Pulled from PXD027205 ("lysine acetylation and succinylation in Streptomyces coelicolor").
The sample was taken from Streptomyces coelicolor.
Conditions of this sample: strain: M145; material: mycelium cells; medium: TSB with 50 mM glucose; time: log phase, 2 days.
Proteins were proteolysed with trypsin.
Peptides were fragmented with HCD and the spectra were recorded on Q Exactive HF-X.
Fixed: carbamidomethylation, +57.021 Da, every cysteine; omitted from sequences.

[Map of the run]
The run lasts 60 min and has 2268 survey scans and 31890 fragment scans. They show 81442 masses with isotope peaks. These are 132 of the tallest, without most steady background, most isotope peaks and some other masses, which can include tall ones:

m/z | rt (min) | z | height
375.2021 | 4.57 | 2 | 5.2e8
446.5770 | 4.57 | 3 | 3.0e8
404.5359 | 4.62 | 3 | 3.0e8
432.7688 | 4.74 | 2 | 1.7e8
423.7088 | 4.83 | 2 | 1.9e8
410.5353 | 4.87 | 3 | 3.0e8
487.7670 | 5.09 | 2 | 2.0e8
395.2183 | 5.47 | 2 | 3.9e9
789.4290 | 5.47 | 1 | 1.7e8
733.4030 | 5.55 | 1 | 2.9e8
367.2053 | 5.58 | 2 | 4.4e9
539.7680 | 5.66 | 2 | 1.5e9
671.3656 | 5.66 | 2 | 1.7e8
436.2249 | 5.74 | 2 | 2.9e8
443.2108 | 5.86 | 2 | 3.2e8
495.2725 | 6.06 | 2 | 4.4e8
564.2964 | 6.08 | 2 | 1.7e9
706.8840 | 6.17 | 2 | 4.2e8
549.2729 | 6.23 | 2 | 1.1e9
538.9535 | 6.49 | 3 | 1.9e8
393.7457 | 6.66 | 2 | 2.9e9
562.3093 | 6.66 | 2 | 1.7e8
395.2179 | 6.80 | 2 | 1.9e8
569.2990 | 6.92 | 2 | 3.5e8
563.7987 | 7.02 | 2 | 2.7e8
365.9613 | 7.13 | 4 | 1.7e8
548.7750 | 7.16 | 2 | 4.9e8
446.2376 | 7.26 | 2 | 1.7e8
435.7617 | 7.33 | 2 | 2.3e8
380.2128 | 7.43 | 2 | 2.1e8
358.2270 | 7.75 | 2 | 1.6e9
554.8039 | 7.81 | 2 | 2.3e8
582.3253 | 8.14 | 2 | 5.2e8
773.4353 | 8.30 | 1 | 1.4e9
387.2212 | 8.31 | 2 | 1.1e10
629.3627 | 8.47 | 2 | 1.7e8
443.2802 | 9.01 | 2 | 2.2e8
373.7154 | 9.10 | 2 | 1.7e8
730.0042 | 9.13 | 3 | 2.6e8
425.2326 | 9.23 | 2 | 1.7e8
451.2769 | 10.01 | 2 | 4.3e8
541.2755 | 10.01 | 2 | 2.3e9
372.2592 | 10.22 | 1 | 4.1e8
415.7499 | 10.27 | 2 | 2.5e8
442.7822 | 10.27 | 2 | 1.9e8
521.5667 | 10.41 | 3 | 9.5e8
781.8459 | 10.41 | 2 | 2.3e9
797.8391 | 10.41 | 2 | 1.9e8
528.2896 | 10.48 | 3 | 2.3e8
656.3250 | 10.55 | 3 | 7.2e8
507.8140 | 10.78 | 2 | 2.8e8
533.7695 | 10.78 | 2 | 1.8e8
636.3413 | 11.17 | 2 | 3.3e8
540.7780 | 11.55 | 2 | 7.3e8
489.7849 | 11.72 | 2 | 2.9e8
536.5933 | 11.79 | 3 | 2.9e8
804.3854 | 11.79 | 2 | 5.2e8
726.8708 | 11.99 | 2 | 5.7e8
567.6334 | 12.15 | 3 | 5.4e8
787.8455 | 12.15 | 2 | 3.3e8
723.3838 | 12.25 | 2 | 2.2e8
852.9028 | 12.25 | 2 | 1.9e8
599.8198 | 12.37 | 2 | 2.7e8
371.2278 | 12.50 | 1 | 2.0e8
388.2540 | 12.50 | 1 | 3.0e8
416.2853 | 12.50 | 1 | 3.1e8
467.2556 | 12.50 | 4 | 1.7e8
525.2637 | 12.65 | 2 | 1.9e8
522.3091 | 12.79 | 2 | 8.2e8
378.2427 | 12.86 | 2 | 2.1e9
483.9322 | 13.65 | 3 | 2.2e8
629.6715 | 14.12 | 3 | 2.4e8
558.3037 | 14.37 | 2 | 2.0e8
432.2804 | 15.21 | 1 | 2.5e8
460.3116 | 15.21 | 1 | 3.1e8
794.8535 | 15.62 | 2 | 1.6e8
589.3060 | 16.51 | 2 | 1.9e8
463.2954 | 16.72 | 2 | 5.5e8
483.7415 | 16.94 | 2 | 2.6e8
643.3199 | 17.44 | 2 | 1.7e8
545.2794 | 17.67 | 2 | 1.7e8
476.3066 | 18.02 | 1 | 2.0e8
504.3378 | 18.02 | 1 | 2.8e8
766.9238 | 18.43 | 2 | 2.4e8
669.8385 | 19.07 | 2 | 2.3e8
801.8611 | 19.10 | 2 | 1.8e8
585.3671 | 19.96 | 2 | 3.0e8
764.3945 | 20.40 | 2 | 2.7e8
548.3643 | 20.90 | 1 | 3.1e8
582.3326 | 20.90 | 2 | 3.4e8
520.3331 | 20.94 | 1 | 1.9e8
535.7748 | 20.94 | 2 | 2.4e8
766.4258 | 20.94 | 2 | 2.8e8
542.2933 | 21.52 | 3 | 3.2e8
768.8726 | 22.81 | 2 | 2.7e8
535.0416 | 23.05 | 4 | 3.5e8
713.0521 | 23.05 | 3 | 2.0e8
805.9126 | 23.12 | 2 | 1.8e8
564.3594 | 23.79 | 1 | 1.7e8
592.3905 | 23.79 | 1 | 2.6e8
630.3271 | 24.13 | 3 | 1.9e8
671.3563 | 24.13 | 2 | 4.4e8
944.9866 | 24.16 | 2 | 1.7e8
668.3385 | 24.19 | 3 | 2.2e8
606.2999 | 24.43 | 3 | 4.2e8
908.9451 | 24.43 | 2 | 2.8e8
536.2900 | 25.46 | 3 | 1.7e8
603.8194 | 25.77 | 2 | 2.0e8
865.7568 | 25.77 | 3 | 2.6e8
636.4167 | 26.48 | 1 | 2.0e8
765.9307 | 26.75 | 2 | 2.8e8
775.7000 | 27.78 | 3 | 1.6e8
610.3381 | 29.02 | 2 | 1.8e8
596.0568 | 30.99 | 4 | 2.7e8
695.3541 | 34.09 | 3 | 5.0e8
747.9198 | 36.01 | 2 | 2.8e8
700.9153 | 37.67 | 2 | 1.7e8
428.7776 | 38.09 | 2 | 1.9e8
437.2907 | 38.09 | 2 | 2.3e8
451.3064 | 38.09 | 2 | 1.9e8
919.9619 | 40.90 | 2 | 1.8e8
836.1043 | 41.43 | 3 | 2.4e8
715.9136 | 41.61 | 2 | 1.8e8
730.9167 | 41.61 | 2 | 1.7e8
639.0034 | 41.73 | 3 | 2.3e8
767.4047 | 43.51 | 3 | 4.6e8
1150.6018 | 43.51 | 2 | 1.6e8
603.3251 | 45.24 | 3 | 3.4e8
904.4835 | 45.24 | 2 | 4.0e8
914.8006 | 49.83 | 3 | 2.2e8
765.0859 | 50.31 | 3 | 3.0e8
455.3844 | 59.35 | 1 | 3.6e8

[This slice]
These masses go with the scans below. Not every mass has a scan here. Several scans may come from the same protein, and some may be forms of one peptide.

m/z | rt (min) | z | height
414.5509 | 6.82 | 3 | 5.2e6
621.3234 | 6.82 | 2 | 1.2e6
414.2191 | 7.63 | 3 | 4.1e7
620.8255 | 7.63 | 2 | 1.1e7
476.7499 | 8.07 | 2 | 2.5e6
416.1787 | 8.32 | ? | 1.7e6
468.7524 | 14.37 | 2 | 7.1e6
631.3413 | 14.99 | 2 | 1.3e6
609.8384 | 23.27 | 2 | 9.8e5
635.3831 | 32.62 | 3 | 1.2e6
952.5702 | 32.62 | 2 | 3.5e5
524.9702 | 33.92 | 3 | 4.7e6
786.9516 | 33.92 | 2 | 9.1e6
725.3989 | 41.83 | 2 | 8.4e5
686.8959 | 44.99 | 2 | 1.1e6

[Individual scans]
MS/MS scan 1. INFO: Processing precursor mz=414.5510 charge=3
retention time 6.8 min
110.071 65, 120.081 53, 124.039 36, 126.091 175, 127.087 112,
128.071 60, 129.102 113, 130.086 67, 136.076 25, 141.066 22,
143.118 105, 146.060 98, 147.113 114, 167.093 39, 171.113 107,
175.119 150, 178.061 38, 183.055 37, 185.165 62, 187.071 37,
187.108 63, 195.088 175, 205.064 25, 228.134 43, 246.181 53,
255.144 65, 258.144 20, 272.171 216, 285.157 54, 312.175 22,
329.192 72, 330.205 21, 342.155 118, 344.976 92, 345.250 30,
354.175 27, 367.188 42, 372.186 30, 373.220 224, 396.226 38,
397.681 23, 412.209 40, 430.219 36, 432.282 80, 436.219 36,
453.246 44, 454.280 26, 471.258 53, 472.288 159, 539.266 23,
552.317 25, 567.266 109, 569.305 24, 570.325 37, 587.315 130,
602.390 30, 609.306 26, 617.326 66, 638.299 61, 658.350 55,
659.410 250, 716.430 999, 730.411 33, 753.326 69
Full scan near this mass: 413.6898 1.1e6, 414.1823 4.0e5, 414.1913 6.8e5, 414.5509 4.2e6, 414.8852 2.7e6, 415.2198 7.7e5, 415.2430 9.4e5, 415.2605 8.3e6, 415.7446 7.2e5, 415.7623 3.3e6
Leading candidate: GHFAK(+42.01)ADVTPR selected as M+1
Confidence in the match: 90%
Lower-ranked matches: none close
Fragment assignments: y3 = 373.220, y2 = 272.171, K(ac)-NH3 immonium = 126.091, b2 = 195.088, y4 = 472.288, y1 = 175.119, y5 = 587.315, b3 = 342.155, K(ac) immonium = 143.118, H immonium = 110.071, y2-NH3 = 255.144, y6 = 658.350, y5-H2O++ = 285.157, F immonium = 120.081, y4-NH3++ = 228.134, a2 = 167.093, y4-H2O = 454.280, y5-H2O = 569.305

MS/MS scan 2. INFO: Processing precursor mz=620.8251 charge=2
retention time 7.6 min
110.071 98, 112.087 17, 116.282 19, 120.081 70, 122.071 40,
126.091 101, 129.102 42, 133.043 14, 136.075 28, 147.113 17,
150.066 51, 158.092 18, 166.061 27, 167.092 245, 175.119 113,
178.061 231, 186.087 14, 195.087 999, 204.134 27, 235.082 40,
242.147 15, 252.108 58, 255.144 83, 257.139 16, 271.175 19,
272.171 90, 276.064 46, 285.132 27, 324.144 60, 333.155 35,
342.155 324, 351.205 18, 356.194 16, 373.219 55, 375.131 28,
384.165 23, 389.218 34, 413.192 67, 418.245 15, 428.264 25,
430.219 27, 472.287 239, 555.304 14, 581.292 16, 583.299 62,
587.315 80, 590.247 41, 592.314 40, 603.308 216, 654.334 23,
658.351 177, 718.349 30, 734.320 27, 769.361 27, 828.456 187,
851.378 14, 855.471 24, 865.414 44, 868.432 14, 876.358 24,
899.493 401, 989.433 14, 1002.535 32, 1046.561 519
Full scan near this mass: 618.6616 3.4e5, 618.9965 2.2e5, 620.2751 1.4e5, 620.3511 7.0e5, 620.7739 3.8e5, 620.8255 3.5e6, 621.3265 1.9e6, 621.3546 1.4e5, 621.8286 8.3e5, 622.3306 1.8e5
Leading candidate: GHFAK(+42.01)ADVTPR
Confidence in the match: 99%
Lower-ranked matches: none close
Fragment assignments: b2 = 195.087, y9 = 1046.561, y8 = 899.493, b3 = 342.155, a2 = 167.092, y4 = 472.287, y7 = 828.456, y6 = 658.351, y1 = 175.119, K(ac)-NH3 immonium = 126.091, H immonium = 110.071, y2 = 272.171, y2-NH3 = 255.144, y5 = 587.315, F immonium = 120.081, b4 = 413.192, b5 = 583.299, b3-H2O = 324.144, y3 = 373.219, y10++ = 592.314, internal FAK(+42.01) = 389.218, b7 = 769.361, internal HF = 285.132, b6 = 654.334, y1-NH3 = 158.092, R-NH3 immonium = 112.087, y3-NH3 = 356.194, internal HF-CO = 257.139, internal AK(+42.01) = 242.147, b8 = 868.432, a5 = 555.304

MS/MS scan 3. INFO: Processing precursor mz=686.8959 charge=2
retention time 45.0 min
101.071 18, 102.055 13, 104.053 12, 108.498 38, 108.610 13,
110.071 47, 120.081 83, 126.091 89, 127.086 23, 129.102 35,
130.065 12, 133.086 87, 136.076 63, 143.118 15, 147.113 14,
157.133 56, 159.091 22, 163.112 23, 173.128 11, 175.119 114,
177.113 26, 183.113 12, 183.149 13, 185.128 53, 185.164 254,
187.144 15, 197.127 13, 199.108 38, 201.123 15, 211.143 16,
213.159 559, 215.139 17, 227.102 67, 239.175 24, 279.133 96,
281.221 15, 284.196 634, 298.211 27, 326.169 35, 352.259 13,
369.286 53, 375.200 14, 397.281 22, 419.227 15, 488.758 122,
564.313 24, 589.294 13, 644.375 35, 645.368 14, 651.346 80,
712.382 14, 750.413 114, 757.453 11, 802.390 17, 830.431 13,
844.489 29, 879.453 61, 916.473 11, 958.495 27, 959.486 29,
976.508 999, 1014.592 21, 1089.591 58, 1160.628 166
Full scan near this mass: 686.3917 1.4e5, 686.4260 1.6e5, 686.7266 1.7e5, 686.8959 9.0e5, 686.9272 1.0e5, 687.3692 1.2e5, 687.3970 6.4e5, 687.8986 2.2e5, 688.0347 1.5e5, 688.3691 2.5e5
Leading candidate: VLALPEVSFLER
Confidence in the match: 99%
Lower-ranked matches: none close
Fragment assignments: y8 = 976.508, b3 = 284.196, b2 = 213.159, a2 = 185.164, y10 = 1160.628, y8++ = 488.758, y6 = 750.413, y1 = 175.119, F immonium = 120.081, y5 = 651.346, internal PE = 227.102, y7 = 879.453, y9 = 1089.591, internal LA-CO = 157.133, a4 = 369.286, internal LA = 185.128, internal PE-CO = 199.108, internal PEV = 326.169, y8-NH3 = 959.486, y8-H2O = 958.495, internal LAL = 298.211, y4 = 564.313, b4 = 397.281, internal LP = 211.143, E immonium = 102.055, internal LP-CO = 183.149

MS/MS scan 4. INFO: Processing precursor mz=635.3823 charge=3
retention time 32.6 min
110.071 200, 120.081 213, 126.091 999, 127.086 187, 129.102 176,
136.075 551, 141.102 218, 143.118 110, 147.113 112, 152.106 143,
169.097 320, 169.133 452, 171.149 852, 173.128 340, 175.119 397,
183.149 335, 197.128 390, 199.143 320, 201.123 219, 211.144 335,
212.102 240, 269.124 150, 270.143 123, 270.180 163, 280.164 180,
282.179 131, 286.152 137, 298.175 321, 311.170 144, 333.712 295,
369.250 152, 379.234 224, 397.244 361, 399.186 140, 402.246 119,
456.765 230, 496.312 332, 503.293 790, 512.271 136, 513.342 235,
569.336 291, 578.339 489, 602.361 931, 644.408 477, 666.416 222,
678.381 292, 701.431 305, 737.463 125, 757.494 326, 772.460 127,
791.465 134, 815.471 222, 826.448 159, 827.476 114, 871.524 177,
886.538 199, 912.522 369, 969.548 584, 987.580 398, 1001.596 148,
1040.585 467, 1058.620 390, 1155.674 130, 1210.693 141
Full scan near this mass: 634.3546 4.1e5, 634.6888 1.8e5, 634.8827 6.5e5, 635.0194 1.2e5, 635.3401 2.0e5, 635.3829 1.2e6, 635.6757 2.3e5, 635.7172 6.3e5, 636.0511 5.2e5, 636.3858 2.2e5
Leading candidate: VVPVTVVK(+42.01)AGPNVVTQVR
Confidence in the match: 98%
Lower-ranked matches: none close
Fragment assignments: K(ac)-NH3 immonium = 126.091, y5 = 602.361, a2 = 171.149, y4 = 503.293, y9 = 969.548, y10 = 1040.585, y1 = 175.119, y8 = 912.522, internal VPVT = 397.244, b5 = 496.312, internal PVT = 298.175, b2 = 199.143, y6 = 701.431, y16+++ = 569.336, y8++ = 456.765, internal PVTVVK(+42.01) = 666.416, y7 = 815.471, internal PVT-H2O = 280.164, internal VVK(+42.01) = 369.250, internal GPN = 269.124, internal PNV = 311.170, y11 = 1210.693, y3 = 402.246, K(ac) immonium = 143.118

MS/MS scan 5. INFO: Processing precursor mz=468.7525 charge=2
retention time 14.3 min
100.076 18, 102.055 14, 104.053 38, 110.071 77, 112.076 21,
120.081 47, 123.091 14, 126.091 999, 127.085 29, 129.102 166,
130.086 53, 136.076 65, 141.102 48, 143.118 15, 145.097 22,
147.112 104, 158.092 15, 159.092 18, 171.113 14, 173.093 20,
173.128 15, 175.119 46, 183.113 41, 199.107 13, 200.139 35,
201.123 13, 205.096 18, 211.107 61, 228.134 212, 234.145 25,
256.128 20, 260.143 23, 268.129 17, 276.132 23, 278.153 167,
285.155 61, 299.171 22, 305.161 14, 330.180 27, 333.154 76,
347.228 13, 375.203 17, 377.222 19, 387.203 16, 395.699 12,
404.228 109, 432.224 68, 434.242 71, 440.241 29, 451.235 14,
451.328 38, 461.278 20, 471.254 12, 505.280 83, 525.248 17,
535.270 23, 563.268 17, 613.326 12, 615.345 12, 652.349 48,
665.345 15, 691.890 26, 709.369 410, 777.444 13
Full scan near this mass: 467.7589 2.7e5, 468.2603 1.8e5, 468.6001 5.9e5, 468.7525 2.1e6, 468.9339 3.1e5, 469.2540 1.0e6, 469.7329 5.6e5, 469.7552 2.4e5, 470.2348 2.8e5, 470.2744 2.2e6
Leading candidate: GK(+42.01)GFAGVMK
Confidence in the match: 99%
Lower-ranked matches: none close
Fragment assignments: K(ac)-NH3 immonium = 126.091, y7 = 709.369, b2 = 228.134, y2 = 278.153, y1-H2O = 129.102, a4 = 404.228, y1 = 147.112, y5 = 505.280, internal GFAG = 333.154, y4 = 434.242, b4 = 432.224, b3 = 285.155, b2-NH3 = 211.107, y1-NH3 = 130.086, y6 = 652.349, F immonium = 120.081, M immonium = 104.053, a2 = 200.139, y8++ = 440.241, b7++ = 330.180, y2-H2O = 260.143, internal GFA = 276.132, y3 = 377.222, internal GF = 205.096, internal K(+42.01)GF = 375.203, b3-NH3 = 268.129, K(ac) immonium = 143.118, b8++ = 395.699

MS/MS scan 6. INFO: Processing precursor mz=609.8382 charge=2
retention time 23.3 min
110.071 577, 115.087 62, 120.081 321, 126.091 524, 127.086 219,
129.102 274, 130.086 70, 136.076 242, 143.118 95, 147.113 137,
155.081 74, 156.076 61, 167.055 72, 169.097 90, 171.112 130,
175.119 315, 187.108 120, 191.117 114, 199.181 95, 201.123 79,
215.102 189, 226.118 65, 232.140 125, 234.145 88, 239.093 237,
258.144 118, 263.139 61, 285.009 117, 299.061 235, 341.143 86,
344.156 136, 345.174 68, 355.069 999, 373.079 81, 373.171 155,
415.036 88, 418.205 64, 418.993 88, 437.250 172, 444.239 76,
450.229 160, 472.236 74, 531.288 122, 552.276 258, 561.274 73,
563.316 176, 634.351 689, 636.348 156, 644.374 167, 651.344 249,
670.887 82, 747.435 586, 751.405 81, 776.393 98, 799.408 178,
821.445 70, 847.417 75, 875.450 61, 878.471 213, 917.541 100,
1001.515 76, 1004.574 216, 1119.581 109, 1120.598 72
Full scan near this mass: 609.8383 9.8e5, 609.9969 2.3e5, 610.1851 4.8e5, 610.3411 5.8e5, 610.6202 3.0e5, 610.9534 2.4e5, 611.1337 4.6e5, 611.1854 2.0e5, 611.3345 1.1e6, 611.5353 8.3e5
Leading candidate: VDSGLIALTSSR
Confidence in the match: 99%
Lower-ranked matches: none close
Fragment assignments: y6 = 634.351, y7 = 747.435, y1 = 175.119, y10 = 1004.574, b2 = 215.102, y5 = 563.316, y4 = 450.229, internal DSGL = 373.171, a2 = 187.108, internal SGL = 258.144, y9 = 917.541, b4-H2O = 341.143, b5 = 472.236

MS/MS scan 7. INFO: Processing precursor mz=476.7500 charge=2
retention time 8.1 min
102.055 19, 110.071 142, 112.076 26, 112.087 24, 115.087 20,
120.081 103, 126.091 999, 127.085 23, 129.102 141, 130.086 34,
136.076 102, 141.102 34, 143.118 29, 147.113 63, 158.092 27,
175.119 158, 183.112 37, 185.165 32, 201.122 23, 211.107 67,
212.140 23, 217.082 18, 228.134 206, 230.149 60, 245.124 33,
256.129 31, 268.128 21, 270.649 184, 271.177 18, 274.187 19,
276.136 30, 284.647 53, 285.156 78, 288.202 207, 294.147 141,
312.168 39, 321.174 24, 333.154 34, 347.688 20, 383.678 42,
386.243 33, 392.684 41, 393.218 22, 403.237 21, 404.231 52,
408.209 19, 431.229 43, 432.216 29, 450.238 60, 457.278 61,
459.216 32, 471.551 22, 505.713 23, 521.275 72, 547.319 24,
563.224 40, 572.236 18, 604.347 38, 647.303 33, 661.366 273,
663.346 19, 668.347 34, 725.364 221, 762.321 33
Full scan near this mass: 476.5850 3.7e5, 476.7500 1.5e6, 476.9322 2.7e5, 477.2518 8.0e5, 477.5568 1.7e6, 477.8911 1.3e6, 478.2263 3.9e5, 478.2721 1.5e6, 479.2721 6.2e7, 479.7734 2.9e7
Compared with scan 5, the neutral mass is about 16.00 Da heavier. Recurring here: scan 5's b2, b3 and y1. Moved by the same mass: that scan's y2 to 294.147, y3 to 393.218, y4 to 450.238, y5 to 521.275, y6 to 668.347.
Leading candidate: GK(+42.01)GFAGVM(+15.99)K
Confidence in the match: 99%
Lower-ranked matches: none close
Fragment assignments: K(ac)-NH3 immonium = 126.091, y7-CH4SO = 661.366, y7 = 725.364, b2 = 228.134, y1-H2O = 129.102, y2 = 294.147, F immonium = 120.081, b3 = 285.156, y5 = 521.275, b2-NH3 = 211.107, y1 = 147.113, y5-CH4SO = 457.278, y4 = 450.238, y2-CH4SO = 230.149, y6-CH4SO = 604.347, y1-NH3 = 130.086, internal GFAG = 333.154, y6 = 668.347, y2-H2O = 276.136, K(ac) immonium = 143.118, b7-H2O++ = 321.174, y3 = 393.218, b3-NH3 = 268.128

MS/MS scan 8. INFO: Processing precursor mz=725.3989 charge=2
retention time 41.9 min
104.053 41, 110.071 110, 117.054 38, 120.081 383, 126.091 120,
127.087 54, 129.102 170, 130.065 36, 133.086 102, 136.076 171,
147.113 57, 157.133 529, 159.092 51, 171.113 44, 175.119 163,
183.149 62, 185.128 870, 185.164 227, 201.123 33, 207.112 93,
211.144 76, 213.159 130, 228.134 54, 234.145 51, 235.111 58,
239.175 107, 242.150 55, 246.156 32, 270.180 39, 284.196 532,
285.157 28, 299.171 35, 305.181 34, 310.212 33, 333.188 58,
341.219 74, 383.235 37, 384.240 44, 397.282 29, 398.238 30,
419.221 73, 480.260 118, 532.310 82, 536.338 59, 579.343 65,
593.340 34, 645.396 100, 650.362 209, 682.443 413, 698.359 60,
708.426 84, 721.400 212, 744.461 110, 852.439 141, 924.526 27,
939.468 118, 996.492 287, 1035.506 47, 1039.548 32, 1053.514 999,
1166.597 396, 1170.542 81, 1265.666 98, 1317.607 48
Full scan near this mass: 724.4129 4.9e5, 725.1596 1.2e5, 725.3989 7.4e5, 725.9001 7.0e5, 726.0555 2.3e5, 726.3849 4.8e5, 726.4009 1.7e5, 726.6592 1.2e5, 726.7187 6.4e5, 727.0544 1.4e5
Leading candidate: AIVLGGSMAGLFSAR
Confidence in the match: 99%
Lower-ranked matches: none close
Fragment assignments: y11 = 1053.514, b2 = 185.128, b3 = 284.196, a2 = 157.133, y12 = 1166.597, F immonium = 120.081, y10 = 996.492, internal IV-CO = 185.164, y7 = 721.400, y6 = 650.362, y1 = 175.119, y8 = 852.439, internal IV = 213.159, y4 = 480.260, y9 = 939.468, y13 = 1265.666, y3 = 333.188, internal AGL = 242.150, internal LGG = 228.134, y11-H2O = 1035.506, internal LG = 171.113, M immonium = 104.053, internal VLG = 270.180, y5 = 593.340, y2 = 246.156, b4 = 397.282

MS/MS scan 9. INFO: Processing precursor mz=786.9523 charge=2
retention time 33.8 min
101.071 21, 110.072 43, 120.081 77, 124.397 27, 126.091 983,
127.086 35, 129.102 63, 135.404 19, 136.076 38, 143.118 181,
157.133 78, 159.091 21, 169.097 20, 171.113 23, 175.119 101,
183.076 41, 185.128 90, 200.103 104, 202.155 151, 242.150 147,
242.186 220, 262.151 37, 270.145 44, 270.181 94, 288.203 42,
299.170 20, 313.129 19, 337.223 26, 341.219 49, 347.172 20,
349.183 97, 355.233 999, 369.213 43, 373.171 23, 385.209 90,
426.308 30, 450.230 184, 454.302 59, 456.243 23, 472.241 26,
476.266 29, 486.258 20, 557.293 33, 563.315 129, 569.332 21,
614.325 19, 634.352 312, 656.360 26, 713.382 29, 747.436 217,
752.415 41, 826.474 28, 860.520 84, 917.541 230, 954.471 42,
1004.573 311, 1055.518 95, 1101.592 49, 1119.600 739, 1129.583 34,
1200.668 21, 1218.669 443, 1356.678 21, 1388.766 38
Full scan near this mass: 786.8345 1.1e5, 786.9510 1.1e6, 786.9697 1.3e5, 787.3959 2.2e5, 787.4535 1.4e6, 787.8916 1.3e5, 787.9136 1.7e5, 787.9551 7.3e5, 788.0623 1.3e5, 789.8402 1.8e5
Relative to scan 6, the neutral mass is about 354.23 Da heavier. The peaks in common include scan 6's y1, y4, y5, y6, y7, y9 and y10. Shifted by that mass: scan 6's b2 to 569.332 (b5 here), b5 to 826.474 (b8 here).
Leading candidate: LAK(+42.01)VDSGLIALTSSR
Confidence in the match: 99%
Lower-ranked matches: none close
Fragment assignments: b3 = 355.233, K(ac)-NH3 immonium = 126.091, y11 = 1119.600, y12 = 1218.669, y6 = 634.352, y10 = 1004.573, y9 = 917.541, internal K(+42.01)V-CO = 242.186, y7 = 747.436, y4 = 450.230, K(ac) immonium = 143.118, internal AK(+42.01) = 242.150, y5 = 563.315, y1 = 175.119, y3 = 349.183, internal K(+42.01)V = 270.181, b2 = 185.128, internal K(+42.01)VD = 385.209, y8 = 860.520, a2 = 157.133, b4 = 454.302, y11-H2O = 1101.592, internal AK(+42.01)V = 341.219, y13 = 1388.766, y2 = 262.151, a4 = 426.308, b7 = 713.382, b8 = 826.474, b3-H2O = 337.223, internal K(+42.01)VDS = 472.241, b6 = 656.360, internal AK(+42.01)VD = 456.243, internal GL = 171.113, internal DSGL = 373.171, b5 = 569.332, y12-H2O = 1200.668

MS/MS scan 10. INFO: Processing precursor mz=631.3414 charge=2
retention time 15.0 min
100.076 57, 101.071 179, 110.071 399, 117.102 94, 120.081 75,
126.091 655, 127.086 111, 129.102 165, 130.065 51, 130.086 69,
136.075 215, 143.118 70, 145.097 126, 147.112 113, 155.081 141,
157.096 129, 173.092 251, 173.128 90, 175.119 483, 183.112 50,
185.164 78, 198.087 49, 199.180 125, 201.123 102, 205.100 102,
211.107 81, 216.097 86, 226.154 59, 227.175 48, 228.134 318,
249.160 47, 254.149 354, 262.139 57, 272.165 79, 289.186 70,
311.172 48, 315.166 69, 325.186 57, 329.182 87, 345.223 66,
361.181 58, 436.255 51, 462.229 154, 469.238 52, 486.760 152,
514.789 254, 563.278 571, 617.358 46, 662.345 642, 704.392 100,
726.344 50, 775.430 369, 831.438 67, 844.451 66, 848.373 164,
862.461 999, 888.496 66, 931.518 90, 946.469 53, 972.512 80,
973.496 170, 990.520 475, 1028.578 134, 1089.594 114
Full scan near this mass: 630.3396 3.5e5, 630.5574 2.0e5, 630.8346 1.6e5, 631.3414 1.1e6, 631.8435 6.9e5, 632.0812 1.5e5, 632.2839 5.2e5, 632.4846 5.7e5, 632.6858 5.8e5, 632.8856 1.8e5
Leading candidate: ATVQSLVTTADR
Confidence in the match: 99%
Lower-ranked matches: none close
Fragment assignments: y8 = 862.461, y6 = 662.345, y5 = 563.278, y1 = 175.119, y9 = 990.520, y7 = 775.430, b3-H2O = 254.149, internal VQ = 228.134, b2 = 173.092, Q immonium = 101.071, y9-NH3 = 973.496, y4 = 462.229, y9-H2O++ = 486.760, b2-H2O = 155.081, a2 = 145.097, y10 = 1089.594, internal TV = 201.123, internal TV-CO = 173.128, internal TVQ = 329.182, internal QS = 216.097, y9-H2O = 972.512, internal VQS = 315.166, y8-H2O = 844.451, y3 = 361.181, b5-H2O = 469.238, internal TV-H2O = 183.112, internal QS-H2O = 198.087, internal TVQ-H2O = 311.172

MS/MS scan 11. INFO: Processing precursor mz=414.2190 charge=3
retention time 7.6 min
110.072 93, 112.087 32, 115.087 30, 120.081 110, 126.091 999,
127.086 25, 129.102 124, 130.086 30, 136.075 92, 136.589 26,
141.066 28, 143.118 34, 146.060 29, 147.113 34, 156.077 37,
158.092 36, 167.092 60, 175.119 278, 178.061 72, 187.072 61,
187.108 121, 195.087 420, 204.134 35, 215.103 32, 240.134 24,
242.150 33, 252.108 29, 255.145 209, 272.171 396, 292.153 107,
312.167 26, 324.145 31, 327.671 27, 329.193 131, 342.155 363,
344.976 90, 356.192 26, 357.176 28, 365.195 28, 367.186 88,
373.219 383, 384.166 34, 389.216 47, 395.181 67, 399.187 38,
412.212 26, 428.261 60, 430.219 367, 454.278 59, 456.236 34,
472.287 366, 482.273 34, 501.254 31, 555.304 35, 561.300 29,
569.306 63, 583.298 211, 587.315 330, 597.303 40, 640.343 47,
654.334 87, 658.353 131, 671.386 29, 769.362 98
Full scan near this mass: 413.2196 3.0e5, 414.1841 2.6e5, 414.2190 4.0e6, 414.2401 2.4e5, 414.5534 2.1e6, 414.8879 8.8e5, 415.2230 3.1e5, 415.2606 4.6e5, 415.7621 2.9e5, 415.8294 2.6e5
The same neutral mass as scan 2, at another charge and at about the same time. The peaks in common include scan 2's b6, b7, y1, y2, y3, y4, y5 and y6.
Leading candidate: GHFAK(+42.01)ADVTPR
Confidence in the match: 99%
Lower-ranked matches: none close
Fragment assignments: K(ac)-NH3 immonium = 126.091, b2 = 195.087, y2 = 272.171, y3 = 373.219, y4 = 472.287, b3 = 342.155, y5 = 587.315, y1 = 175.119, b5 = 583.298, y2-NH3 = 255.145, y6 = 658.353, internal DV-CO = 187.108, F immonium = 120.081, b5++ = 292.153, b7 = 769.362, H immonium = 110.072, b6 = 654.334, b4-H2O = 395.181, y5-H2O = 569.306, internal AD = 187.072, a2 = 167.092, y4-H2O = 454.278, internal FAK(+42.01) = 389.216, y6-H2O = 640.343, y1-NH3 = 158.092, a5 = 555.304, K(ac) immonium = 143.118, internal AK(+42.01) = 242.150, internal DV = 215.103, R-NH3 immonium = 112.087, b3-H2O = 324.145, internal K(+42.01)AD = 357.176, b6++ = 327.671, y3-NH3 = 356.192, y2++ = 136.589

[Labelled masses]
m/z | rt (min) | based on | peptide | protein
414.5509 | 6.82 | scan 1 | GHFAK(+42.01)ADVTPR selected as M+1 | rplC
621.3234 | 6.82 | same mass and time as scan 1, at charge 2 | GHFAK(+42.01)ADVTPR selected as M+1 | rplC
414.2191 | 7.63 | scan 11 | GHFAK(+42.01)ADVTPR | rplC
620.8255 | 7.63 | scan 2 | GHFAK(+42.01)ADVTPR | rplC
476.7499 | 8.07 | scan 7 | GK(+42.01)GFAGVM(+15.99)K | rplC
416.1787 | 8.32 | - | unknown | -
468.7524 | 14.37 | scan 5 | GK(+42.01)GFAGVMK | rplC
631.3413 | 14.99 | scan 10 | ATVQSLVTTADR | Secreted protein (Q93S13)
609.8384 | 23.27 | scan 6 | VDSGLIALTSSR | Secreted protein (Q93S13)
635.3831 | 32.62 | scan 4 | VVPVTVVK(+42.01)AGPNVVTQVR | rplC
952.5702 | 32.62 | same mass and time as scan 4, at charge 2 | VVPVTVVK(+42.01)AGPNVVTQVR | rplC
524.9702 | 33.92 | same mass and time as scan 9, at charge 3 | LAK(+42.01)VDSGLIALTSSR | Secreted protein (Q93S13)
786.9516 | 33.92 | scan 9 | LAK(+42.01)VDSGLIALTSSR | Secreted protein (Q93S13)
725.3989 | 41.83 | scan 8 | AIVLGGSMAGLFSAR | Secreted protein (Q93S13)
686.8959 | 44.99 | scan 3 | VLALPEVSFLER | Secreted protein (Q93S13)

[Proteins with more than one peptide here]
- Scans 1, 2, 4, 5, 7 and 11: 3 peptides of Large ribosomal subunit protein uL3 (rplC, Q9L0E0). These scans cover residues 25-42, 70-80 and 119-127 of its 214 residues.
- Scans 3, 6, 8, 9 and 10: 5 peptides of Secreted protein (SCO6276, Q93S13). These scans cover residues 9-23, 101-115 and 126-149 of its 440 residues.